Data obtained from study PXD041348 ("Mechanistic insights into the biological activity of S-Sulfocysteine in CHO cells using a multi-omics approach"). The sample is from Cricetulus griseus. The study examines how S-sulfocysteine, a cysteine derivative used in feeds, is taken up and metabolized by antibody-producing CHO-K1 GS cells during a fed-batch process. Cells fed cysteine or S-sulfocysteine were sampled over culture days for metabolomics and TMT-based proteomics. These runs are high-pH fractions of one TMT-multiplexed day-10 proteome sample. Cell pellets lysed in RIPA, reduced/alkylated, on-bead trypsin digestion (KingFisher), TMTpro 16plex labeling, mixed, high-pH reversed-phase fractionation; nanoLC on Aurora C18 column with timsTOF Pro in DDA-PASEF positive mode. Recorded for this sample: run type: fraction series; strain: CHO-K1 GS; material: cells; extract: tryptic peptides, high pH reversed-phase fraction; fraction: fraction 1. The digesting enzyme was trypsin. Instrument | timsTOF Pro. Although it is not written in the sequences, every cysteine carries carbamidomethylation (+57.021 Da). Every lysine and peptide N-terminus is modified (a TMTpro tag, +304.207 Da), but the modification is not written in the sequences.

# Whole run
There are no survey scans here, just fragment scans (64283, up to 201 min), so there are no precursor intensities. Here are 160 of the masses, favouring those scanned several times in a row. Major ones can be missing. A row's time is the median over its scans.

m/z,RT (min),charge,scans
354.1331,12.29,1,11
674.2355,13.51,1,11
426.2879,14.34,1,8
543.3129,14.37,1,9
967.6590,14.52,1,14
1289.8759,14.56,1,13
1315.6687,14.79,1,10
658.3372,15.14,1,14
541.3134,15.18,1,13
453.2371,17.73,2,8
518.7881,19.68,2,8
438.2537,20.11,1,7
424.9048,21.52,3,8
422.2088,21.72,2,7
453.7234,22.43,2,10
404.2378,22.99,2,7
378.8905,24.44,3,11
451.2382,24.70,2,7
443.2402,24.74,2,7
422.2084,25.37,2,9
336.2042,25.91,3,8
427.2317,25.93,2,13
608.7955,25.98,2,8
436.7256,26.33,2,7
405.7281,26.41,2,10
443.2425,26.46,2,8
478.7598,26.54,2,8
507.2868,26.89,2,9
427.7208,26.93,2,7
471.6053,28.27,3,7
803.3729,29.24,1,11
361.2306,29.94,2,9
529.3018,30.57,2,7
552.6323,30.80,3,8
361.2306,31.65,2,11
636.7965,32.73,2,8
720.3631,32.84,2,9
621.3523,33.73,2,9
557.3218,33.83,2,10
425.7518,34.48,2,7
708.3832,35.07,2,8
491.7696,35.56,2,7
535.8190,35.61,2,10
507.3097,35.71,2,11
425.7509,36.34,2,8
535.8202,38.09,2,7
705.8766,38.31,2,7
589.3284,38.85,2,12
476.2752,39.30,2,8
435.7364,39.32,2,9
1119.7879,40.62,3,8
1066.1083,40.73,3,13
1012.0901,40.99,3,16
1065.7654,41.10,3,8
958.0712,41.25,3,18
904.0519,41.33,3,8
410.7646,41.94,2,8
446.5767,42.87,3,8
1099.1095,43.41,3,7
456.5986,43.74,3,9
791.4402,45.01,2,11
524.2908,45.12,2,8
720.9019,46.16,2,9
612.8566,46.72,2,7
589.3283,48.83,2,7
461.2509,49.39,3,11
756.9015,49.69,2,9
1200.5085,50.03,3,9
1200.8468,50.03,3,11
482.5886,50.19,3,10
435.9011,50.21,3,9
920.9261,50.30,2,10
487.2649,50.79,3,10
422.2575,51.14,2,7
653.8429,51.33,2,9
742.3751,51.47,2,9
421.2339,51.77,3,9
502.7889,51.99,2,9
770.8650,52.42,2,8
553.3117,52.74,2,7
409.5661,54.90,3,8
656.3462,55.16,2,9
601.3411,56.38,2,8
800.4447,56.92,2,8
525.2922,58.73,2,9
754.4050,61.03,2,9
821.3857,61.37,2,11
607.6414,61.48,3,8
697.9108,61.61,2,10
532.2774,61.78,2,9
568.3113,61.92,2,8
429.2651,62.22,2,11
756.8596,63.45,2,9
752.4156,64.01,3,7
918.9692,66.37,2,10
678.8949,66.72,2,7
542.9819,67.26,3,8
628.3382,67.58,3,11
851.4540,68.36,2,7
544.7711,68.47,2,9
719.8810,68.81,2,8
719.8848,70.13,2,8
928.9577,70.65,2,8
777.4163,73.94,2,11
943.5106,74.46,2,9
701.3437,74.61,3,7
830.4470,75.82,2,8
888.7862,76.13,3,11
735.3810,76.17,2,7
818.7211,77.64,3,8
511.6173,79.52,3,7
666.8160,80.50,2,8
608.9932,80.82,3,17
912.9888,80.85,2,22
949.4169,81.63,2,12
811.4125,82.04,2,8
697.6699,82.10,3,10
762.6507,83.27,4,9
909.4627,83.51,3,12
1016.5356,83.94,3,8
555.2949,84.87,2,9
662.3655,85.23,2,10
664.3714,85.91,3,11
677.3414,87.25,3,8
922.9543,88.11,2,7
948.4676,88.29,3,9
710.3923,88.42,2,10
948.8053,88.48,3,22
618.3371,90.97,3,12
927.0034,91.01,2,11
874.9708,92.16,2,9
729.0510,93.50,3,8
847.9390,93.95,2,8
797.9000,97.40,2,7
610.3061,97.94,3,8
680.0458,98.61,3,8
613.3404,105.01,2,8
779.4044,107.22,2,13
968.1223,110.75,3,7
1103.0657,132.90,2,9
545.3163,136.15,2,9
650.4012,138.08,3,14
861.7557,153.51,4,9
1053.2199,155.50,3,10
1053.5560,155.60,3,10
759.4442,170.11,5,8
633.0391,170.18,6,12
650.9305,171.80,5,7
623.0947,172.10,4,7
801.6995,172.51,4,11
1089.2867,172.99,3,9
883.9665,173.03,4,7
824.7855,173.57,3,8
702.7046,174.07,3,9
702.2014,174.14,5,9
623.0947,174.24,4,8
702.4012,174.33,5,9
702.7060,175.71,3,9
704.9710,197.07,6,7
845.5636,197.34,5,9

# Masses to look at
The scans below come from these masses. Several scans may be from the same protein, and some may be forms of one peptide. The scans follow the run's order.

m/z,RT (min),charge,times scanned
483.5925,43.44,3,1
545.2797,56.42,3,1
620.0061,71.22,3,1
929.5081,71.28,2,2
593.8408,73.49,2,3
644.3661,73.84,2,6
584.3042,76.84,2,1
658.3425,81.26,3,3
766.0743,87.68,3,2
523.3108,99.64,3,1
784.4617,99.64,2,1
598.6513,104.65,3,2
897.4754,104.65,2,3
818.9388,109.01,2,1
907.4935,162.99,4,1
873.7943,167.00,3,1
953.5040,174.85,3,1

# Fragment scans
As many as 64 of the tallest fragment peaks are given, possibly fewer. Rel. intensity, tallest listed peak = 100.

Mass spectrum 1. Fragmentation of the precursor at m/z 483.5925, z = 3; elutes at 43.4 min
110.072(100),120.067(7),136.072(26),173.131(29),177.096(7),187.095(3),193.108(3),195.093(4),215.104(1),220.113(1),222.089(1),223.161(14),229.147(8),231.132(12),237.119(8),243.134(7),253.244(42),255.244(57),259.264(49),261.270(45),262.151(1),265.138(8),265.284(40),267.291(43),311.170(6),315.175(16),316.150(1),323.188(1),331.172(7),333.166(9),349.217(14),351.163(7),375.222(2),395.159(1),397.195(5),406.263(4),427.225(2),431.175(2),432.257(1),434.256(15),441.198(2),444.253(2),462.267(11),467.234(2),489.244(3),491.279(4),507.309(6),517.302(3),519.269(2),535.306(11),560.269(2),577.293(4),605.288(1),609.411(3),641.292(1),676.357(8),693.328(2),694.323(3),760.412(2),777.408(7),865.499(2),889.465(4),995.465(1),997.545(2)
Likeliest peptide: ETHTVDSLSR 99%
Peak labels: 110.072 [immonium H] | 262.151 [y2+] | 316.150 [internal TVD] | 406.263 [a1+] | 434.256 [b1+] | 444.253 [y4-H2O+] | 462.267 [y4+] | 507.309 [a2+] | 535.306 [b2+] | 560.269 [y5-NH3+] | 577.293 [y5+] | 676.357 [y6+] | 777.408 [y7+]

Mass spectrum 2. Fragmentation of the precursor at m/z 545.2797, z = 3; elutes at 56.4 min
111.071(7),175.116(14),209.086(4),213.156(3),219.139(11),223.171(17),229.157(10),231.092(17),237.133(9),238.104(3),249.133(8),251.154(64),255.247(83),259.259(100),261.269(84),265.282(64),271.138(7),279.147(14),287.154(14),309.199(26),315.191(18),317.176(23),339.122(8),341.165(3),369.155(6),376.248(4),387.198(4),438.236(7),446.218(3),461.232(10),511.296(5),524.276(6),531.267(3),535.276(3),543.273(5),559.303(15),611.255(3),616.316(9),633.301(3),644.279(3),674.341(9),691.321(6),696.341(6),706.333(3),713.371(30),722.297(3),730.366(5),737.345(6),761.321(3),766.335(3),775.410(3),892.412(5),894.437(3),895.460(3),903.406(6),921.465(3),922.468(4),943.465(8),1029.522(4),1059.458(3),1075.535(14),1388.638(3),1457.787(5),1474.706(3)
Likeliest peptide: RDDTEPGPWTR 90%
Peak labels: 175.116 [y1+] | 461.232 [b5++] | 559.303 [y4+] | 616.316 [y5+] | 674.341 [b3-NH3+] | 696.341 [y6-NH3+] | 713.371 [y6+] | 730.366 [b10++] | 921.465 [b5+] | 943.465 [y8+] | 1075.535 [b7+]

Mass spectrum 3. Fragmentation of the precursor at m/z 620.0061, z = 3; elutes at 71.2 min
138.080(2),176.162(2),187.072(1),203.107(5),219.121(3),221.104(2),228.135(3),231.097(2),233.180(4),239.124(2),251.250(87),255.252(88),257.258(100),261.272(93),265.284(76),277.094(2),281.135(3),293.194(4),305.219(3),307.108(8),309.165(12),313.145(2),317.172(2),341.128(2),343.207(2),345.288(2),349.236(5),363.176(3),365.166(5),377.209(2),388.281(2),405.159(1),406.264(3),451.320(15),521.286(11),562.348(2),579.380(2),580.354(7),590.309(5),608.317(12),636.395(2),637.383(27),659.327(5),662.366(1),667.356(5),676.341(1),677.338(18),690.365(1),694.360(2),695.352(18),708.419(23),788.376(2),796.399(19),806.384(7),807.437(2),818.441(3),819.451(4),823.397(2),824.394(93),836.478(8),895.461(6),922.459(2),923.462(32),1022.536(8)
Likeliest peptide: TDSSEVVQAGEK 99%
Peak labels: 406.264 [b1+] | 451.320 [y1+] | 521.286 [b2+] | 562.348 [y2-H2O+] | 590.309 [b3-H2O+] | 608.317 [b3+] | 637.383 [y3+] | 667.356 [a4+] | 677.338 [b4-H2O+] | 695.352 [b4+] | 708.419 [y4+] | 796.399 [a5+] | 806.384 [b5-H2O+] | 819.451 [y5-NH3+] | 824.394 [b5+] | 836.478 [y5+] | 895.461 [a6+] | 923.462 [b6+] | 1022.536 [b7+]

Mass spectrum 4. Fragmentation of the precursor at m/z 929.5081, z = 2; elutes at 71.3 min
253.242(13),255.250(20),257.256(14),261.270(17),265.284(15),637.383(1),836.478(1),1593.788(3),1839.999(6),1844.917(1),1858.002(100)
Likeliest peptide: TDSSEVVQAGEK 60%
Peak labels: 637.383 [y3+] | 836.478 [y5+] | 1858.002 [precursor+]

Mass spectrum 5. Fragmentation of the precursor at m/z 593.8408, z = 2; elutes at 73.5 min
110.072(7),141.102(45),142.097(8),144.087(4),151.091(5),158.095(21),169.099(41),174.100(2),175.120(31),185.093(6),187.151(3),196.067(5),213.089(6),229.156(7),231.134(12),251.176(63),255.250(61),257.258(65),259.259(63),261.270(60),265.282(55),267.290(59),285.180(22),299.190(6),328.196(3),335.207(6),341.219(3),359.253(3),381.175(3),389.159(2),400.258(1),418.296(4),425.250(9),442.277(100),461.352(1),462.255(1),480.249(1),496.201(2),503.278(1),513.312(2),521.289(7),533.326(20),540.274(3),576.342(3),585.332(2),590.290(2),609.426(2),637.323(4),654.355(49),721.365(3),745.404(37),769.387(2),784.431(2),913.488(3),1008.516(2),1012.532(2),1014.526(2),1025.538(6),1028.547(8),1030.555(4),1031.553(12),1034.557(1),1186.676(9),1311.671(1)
Likeliest peptide: LDPDPAVR 98%
Peak labels: 158.095 [y1-NH3+] | 175.120 [y1+] | 328.196 [y3-NH3+] | 381.175 [internal PDPA] | 418.296 [b1+] | 425.250 [y4-NH3+] | 442.277 [y4+] | 533.326 [b2+] | 540.274 [y5-NH3+] | 585.332 [precursor-NH3++] | 637.323 [y6-NH3+] | 654.355 [y6+] | 745.404 [b4+] | 769.387 [y7+] | 913.488 [b6+] | 1186.676 [precursor+]

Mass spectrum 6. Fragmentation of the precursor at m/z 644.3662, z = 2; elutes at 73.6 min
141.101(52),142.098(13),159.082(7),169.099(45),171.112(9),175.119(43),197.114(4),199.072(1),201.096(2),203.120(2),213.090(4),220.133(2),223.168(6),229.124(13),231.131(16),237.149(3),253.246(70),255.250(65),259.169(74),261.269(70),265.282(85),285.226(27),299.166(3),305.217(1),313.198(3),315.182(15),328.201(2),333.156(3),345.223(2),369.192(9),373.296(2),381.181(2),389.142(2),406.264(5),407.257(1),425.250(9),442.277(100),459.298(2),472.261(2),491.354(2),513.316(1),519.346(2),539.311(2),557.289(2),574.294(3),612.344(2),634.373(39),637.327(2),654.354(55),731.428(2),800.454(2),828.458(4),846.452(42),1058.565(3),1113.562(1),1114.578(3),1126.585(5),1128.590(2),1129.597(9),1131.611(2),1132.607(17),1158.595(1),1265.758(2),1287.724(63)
Compared with scan 5, this peptide measures about 101.05 Da heavier. The peaks in common include scan 5's y1+, y4+ and y6+. Moved by the same mass: scan 5's b1+ to 519.346 (b2+ here), b2+ to 634.373 (b3+ here), b4+ to 846.452 (b5+ here).
Likeliest peptide: TLDPDPAVR 99%
Peak labels: 175.119 [y1+] | 305.217 [tag ion] | 328.201 [y3-NH3+] | 345.223 [y3+] | 406.264 [b1+] | 425.250 [y4-NH3+] | 442.277 [y4+] | 491.354 [a2+] | 519.346 [b2+] | 634.373 [b3+] | 637.327 [y6-NH3+] | 654.354 [y6+] | 731.428 [b4+] | 846.452 [b5+] | 1287.724 [precursor+]

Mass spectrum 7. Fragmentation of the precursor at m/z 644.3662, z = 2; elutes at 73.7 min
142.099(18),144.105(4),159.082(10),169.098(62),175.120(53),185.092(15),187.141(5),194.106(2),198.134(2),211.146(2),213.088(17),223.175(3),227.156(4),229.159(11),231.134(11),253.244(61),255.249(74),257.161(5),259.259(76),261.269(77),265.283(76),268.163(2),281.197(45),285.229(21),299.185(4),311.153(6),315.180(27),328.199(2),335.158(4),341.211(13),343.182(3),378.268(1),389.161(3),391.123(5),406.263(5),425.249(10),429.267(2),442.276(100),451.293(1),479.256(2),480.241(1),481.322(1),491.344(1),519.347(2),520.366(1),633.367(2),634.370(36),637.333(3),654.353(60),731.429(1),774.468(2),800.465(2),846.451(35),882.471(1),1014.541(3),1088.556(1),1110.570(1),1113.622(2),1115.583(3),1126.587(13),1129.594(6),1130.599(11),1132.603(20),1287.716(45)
The same precursor as scan 6 and at about the same time. Recurring here: that scan's b1+, b2+, b3+, b4+, b5+, y1+, y4+ and y6+.
Likeliest peptide: TLDPDPAVR 99%
Peak labels: 175.120 [y1+] | 257.161 [y2-NH3+] | 328.199 [y3-NH3+] | 378.268 [a1+] | 406.263 [b1+] | 425.249 [y4-NH3+] | 442.276 [y4+] | 491.344 [a2+] | 519.347 [b2+] | 634.370 [b3+] | 637.333 [y6-NH3+] | 654.353 [y6+] | 731.429 [b4+] | 846.451 [b5+] | 882.471 [y8+] | 1014.541 [b7+] | 1113.622 [b8+]

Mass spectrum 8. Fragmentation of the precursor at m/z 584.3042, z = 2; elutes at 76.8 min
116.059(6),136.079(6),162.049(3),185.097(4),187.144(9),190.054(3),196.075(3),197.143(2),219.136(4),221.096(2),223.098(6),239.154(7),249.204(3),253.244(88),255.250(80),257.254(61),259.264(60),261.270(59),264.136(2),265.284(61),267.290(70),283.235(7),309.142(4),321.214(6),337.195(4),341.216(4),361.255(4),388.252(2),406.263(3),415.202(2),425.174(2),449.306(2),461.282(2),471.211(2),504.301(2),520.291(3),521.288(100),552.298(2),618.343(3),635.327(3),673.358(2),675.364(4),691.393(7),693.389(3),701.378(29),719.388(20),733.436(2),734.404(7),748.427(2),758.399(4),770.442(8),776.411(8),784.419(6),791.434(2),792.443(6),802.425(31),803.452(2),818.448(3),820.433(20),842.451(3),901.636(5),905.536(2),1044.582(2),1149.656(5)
Likeliest peptide: TDPTTLTD 95%
Peak labels: 406.263 [b1+] | 521.288 [b2+] | 618.343 [b3+] | 691.393 [a4+] | 701.378 [b4-H2O+] | 719.388 [b4+] | 792.443 [a5+] | 802.425 [b5-H2O+] | 820.433 [b5+]

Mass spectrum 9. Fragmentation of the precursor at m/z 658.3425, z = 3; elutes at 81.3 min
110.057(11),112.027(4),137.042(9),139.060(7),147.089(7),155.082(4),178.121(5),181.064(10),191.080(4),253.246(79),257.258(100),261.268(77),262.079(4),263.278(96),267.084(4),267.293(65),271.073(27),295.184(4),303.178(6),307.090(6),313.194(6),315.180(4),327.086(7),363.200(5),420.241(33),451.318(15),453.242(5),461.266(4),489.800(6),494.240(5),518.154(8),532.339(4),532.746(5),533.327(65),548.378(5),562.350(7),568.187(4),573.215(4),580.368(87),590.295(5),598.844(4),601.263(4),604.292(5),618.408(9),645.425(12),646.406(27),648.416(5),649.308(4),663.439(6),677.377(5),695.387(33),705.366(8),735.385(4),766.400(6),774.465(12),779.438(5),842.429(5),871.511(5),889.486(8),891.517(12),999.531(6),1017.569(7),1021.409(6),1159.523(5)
Likeliest peptide: DLIQDQNM(ox)DEK 99%
Peak labels: 420.241 [b1+] | 451.318 [y1+] | 533.327 [b2+] | 562.350 [y2-H2O+] | 580.368 [y2+] | 618.408 [a3+] | 646.406 [b3+] | 677.377 [y3-H2O+] | 695.387 [y3+] | 774.465 [b4+] | 842.429 [y4+] | 889.486 [b5+] | 999.531 [b6-H2O+] | 1017.569 [b6+]

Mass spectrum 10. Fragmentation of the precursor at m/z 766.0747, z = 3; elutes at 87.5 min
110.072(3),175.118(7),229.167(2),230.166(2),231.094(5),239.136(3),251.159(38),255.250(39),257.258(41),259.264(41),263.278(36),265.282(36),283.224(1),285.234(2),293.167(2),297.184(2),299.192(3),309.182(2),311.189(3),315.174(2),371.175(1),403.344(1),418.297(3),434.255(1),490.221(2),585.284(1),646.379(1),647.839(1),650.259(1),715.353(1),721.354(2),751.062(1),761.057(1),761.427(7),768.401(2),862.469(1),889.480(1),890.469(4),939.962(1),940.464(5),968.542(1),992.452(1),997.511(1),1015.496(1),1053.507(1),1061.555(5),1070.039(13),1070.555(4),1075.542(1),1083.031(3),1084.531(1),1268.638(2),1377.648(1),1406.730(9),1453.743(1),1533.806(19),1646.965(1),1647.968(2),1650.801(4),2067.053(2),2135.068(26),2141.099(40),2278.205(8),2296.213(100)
Likeliest peptide: IVEDEPNKICEADR 90%
Peak labels: 175.118 [y1+] | 418.297 [b1+] | 490.221 [y4+] | 650.259 [y5+] | 761.427 [b4+] | 768.401 [y10++] | 890.469 [b5+] | 939.962 [y13++] | 1061.555 [b13++] | 1084.531 [b7-NH3+] | 1406.730 [y9+] | 1646.965 [b9+] | 1647.968 [b9+ M+1] | 1650.801 [y11+] | 2296.213 [precursor+]

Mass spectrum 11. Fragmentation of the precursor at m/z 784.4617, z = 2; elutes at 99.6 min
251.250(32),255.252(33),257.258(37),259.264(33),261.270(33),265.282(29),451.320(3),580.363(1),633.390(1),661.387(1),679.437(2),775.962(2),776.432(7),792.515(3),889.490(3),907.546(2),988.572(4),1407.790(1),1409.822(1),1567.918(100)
Likeliest peptide: ENLDLVEK 80%; alternatively EVQDIVEK 5%
The evidence is split between these peptides.
Peak labels for the first candidate: 451.320 [y1+] | 580.363 [y2+] | 633.390 [a3+] | 661.387 [b3+] | 679.437 [y3+] | 775.962 [precursor-NH3++] | 792.515 [y4+] | 889.490 [b5+] | 907.546 [y5+] | 988.572 [b6+] | 1567.918 [precursor+]

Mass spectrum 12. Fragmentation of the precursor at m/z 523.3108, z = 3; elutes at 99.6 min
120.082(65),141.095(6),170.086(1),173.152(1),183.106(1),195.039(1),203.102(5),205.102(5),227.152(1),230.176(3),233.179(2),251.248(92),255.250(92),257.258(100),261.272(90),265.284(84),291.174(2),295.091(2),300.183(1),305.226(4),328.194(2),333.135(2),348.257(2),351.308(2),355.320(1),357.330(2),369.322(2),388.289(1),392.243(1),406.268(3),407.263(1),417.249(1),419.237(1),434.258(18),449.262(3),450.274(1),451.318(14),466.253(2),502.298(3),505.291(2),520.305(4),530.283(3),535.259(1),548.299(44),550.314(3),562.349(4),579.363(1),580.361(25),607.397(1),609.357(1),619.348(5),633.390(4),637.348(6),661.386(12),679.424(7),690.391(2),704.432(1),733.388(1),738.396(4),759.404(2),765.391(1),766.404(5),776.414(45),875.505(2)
Likeliest peptide: ENLDLVEK 99%
Peak labels: 406.268 [a1+] | 434.258 [b1+] | 451.318 [y1+] | 502.298 [y6-NH3++] | 520.305 [a2+] | 530.283 [b2-H2O+] | 548.299 [b2+] | 562.349 [y2-H2O+] | 580.361 [y2+] | 633.390 [a3+] | 661.386 [b3+] | 679.424 [y3+] | 776.414 [b4+]

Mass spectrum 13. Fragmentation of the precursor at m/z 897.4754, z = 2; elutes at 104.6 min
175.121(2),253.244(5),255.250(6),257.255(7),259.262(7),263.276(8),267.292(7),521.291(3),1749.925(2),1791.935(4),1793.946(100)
Likeliest peptide: TDPTTLTDDEIIR 60%
Peak labels: 175.121 [y1+] | 521.291 [b2+] | 1793.946 [precursor+]

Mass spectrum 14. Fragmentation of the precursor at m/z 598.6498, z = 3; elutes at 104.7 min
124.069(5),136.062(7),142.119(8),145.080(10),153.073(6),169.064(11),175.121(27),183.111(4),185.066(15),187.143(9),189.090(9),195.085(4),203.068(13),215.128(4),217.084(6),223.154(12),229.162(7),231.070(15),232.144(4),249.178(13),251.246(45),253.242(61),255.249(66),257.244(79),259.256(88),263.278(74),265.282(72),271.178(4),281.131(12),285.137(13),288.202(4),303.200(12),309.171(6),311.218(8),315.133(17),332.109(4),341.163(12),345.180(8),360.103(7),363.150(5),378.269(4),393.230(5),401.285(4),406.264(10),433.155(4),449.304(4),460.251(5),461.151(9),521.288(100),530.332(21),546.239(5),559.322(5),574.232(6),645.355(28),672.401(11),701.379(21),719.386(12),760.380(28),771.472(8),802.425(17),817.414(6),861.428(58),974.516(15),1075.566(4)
Compared with scan 8, this peptide measures about 626.33 Da heavier. The peaks in common include scan 8's b1+, b2+ and b4+.
Likeliest peptide: TDPTTLTDDEIIR 99%
Peak labels: 175.121 [y1+] | 271.178 [y2-NH3+] | 288.202 [y2+] | 332.109 [internal TDD] | 360.103 [internal DDE] | 378.269 [a1+] | 401.285 [y3+] | 406.264 [b1+] | 461.151 [internal TDDE] | 521.288 [b2+] | 530.332 [y4+] | 645.355 [y5+] | 701.379 [b4-H2O+] | 719.386 [b4+] | 760.380 [y6+] | 802.425 [b5-H2O+] | 861.428 [y7+] | 974.516 [y8+] | 1075.566 [y9+]

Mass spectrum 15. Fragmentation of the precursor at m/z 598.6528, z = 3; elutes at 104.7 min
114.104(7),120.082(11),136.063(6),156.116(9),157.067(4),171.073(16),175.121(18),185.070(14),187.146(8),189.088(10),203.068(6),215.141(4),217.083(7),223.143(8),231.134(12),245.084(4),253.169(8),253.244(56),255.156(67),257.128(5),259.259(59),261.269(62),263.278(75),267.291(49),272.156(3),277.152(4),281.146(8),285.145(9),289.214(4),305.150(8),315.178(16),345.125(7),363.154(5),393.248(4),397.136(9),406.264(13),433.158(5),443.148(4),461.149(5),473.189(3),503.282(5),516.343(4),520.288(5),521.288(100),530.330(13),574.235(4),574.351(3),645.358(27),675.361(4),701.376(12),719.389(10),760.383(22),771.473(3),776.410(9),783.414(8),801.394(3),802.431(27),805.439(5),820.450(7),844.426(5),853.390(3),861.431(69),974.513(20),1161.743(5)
The same precursor as scan 14 and at about the same time. Recurring here: that scan's b2+, b4+, y1+, y4+, y5+, y6+, y7+ and y8+.
Likeliest peptide: TDPTTLTDDEIIR 99%
Peak labels: 175.121 [y1+] | 406.264 [b1+] | 461.149 [internal TDDE] | 473.189 [internal DDEI] | 503.282 [b2-H2O+] | 521.288 [b2+] | 530.330 [y4+] | 645.358 [y5+] | 701.376 [b4-H2O+] | 719.389 [b4+] | 760.383 [y6+] | 802.431 [b5-H2O+] | 861.431 [y7+] | 974.513 [y8+]

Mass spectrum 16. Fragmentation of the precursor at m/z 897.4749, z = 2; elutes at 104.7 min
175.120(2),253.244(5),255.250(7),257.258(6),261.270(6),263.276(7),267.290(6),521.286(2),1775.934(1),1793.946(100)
Likeliest peptide: TDPTTLTDDEIIR 60%
Peak labels: 175.120 [y1+] | 521.286 [b2+] | 1793.946 [precursor+]

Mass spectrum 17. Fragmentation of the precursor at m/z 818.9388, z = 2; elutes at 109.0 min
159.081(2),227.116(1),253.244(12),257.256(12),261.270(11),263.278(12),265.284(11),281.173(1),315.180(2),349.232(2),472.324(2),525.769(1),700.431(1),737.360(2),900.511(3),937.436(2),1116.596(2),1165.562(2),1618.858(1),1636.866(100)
Likeliest peptide: TDTDAELDLIAR 90%
Peak labels: 472.324 [y4+] | 700.431 [y6+] | 737.360 [b4+] | 900.511 [y8+] | 937.436 [b6+] | 1116.596 [y10+] | 1165.562 [b8+] | 1636.866 [precursor+]

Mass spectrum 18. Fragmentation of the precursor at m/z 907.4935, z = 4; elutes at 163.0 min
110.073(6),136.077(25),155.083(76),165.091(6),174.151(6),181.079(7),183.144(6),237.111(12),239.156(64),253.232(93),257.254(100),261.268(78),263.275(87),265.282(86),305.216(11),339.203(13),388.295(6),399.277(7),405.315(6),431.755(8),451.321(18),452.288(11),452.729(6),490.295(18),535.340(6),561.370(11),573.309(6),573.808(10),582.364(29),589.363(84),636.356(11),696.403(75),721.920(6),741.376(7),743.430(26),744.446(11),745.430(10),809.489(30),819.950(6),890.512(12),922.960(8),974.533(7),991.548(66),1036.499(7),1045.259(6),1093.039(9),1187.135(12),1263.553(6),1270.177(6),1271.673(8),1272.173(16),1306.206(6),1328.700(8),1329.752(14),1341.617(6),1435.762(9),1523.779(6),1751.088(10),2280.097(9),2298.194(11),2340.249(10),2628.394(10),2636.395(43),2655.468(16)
Likeliest peptide: GQVPGFTPGLAILQVGDRDDSNLYINMK 90%
Peak labels: 136.077 [immonium Y] | 305.216 [tag ion] | 339.203 [internal PGLA] | 451.321 [y1+] | 452.288 [internal PGLAI] | 490.295 [b2+] | 561.370 [a3+] | 582.364 [y2+] | 589.363 [b3+] | 696.403 [y3+] | 743.430 [b5+] | 809.489 [y4+] | 890.512 [b6+] | 922.960 [y13++] | 974.533 [b7-NH3+] | 991.548 [b7+] | 1270.177 [y20++] | 1271.673 [b22++] | 1272.173 [b22++ M+1] | 1329.752 [b11+] | 2298.194 [y17+] | 2636.395 [y21+]

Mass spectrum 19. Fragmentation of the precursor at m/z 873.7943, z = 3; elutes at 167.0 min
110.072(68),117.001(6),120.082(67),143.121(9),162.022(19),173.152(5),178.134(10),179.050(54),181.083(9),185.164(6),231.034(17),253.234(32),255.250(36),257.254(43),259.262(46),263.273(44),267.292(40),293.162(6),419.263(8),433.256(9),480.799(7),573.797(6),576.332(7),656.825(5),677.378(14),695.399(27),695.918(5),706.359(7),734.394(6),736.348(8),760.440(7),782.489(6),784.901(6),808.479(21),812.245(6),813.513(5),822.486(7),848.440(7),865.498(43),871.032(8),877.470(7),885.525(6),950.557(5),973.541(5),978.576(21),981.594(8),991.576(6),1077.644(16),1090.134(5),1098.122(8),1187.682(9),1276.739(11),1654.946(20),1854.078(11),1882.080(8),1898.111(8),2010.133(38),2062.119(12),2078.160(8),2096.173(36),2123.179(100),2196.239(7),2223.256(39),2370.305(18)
Likeliest peptide: STTTIGLVQALGAHLNQNVFAC 90%
Peak labels: 110.072 [immonium H] | 120.082 [immonium F] | 179.050 [y1+] | 576.332 [b3-H2O+] | 677.378 [b4-H2O+] | 695.399 [b4+] | 808.479 [b5+] | 865.498 [b6+] | 978.576 [b7+] | 1077.644 [b8+] | 1187.682 [b9-H2O+] | 1276.739 [b10+] | 1654.946 [b14+] | 1854.078 [a16+] | 1882.080 [b16+] | 2010.133 [b17+] | 2223.256 [b19+] | 2370.305 [b20+]

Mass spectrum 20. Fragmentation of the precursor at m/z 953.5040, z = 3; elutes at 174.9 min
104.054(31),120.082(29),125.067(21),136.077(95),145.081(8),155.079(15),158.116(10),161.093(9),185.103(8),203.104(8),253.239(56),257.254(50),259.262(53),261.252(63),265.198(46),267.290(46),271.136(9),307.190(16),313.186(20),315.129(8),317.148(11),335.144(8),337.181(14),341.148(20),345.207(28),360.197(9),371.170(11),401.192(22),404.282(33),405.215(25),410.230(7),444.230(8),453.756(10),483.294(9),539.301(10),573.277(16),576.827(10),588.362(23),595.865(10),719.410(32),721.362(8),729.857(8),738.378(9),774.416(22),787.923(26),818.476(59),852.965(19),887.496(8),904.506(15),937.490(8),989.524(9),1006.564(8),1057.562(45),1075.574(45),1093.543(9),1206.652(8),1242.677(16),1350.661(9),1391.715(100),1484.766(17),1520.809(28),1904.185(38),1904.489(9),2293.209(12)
Likeliest peptide: VPSMVSTSLNAEALQYLQGYLQAA 90%
Peak labels: 104.054 [immonium M] | 136.077 [immonium Y] | 161.093 [y2+] | 313.186 [internal ALQ] | 315.129 [internal NAE] | 404.282 [b1+] | 405.215 [internal LQY] | 588.362 [b3+] | 719.410 [b4+] | 818.476 [b5+] | 887.496 [b6-H2O+] | 1006.564 [b7+] | 1075.574 [b8-H2O+] | 1206.652 [b9+] | 1520.809 [b12+]

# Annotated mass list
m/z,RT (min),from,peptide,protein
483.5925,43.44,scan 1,ETHTVDSLSR,E3 ubiquitin-protein ligase UHRF (A0A061I1Z0)
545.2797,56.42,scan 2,RDDTEPGPWTR,E3 ubiquitin-protein ligase UHRF (A0A061I1Z0)
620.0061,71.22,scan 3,TDSSEVVQAGEK,E3 ubiquitin-protein ligase UHRF (A0A061I1Z0)
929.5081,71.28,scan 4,TDSSEVVQAGEK (uncertain),"E3 ubiquitin-protein ligase UHRF (A0A061I1Z0), if the peptide is right"
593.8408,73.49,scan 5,LDPDPAVR,Cse1l
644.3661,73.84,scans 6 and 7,TLDPDPAVR,Cse1l
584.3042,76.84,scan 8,TDPTTLTD,"C-1-tetrahydrofolate synthase, cytoplasmic (A0A061HZ51)"
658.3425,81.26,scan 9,DLIQDQNM(ox)DEK,Pnn
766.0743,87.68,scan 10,IVEDEPNKICEADR,Cse1l
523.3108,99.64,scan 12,ENLDLVEK,"C-1-tetrahydrofolate synthase, cytoplasmic (A0A061HZ51)"
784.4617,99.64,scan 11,ENLDLVEK (uncertain),"C-1-tetrahydrofolate synthase, cytoplasmic (A0A061HZ51), if the peptide is right"
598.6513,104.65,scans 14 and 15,TDPTTLTDDEIIR,"C-1-tetrahydrofolate synthase, cytoplasmic (A0A061HZ51)"
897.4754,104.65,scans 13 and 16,TDPTTLTDDEIIR (uncertain),"C-1-tetrahydrofolate synthase, cytoplasmic (A0A061HZ51), if the peptide is right"
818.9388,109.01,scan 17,TDTDAELDLIAR,"C-1-tetrahydrofolate synthase, cytoplasmic (A0A061HZ51)"
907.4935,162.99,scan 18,GQVPGFTPGLAILQVGDRDDSNLYINMK,"C-1-tetrahydrofolate synthase, cytoplasmic (A0A061HZ51)"
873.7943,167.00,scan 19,STTTIGLVQALGAHLNQNVFAC,"C-1-tetrahydrofolate synthase, cytoplasmic (A0A061HZ51)"
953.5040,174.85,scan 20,VPSMVSTSLNAEALQYLQGYLQAA,Cse1l

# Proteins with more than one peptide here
- Scans 1, 2 and 3: 3 peptides of E3 ubiquitin-protein ligase UHRF (H671_5g15174, A0A061I1Z0). These scans cover residues 23-32, 381-392 and 622-632 of its 1620 residues. Scan 4 may belong here too.
- Scans 5, 6, 7, 10 and 20: 4 peptides of Exportin-2 (Cse1l, G3HES3). These scans cover residues 18-26, 76-89 and 943-966 of its 971 residues.
- Scans 8, 12, 14, 15, 17, 18 and 19: 6 peptides of C-1-tetrahydrofolate synthase, cytoplasmic (H671_5g14786, A0A061HZ51). These scans cover residues 29-56, 387-408, 517-529, 738-745 and 773-784 of its 947 residues. Scans 11, 13 and 16 may belong here too.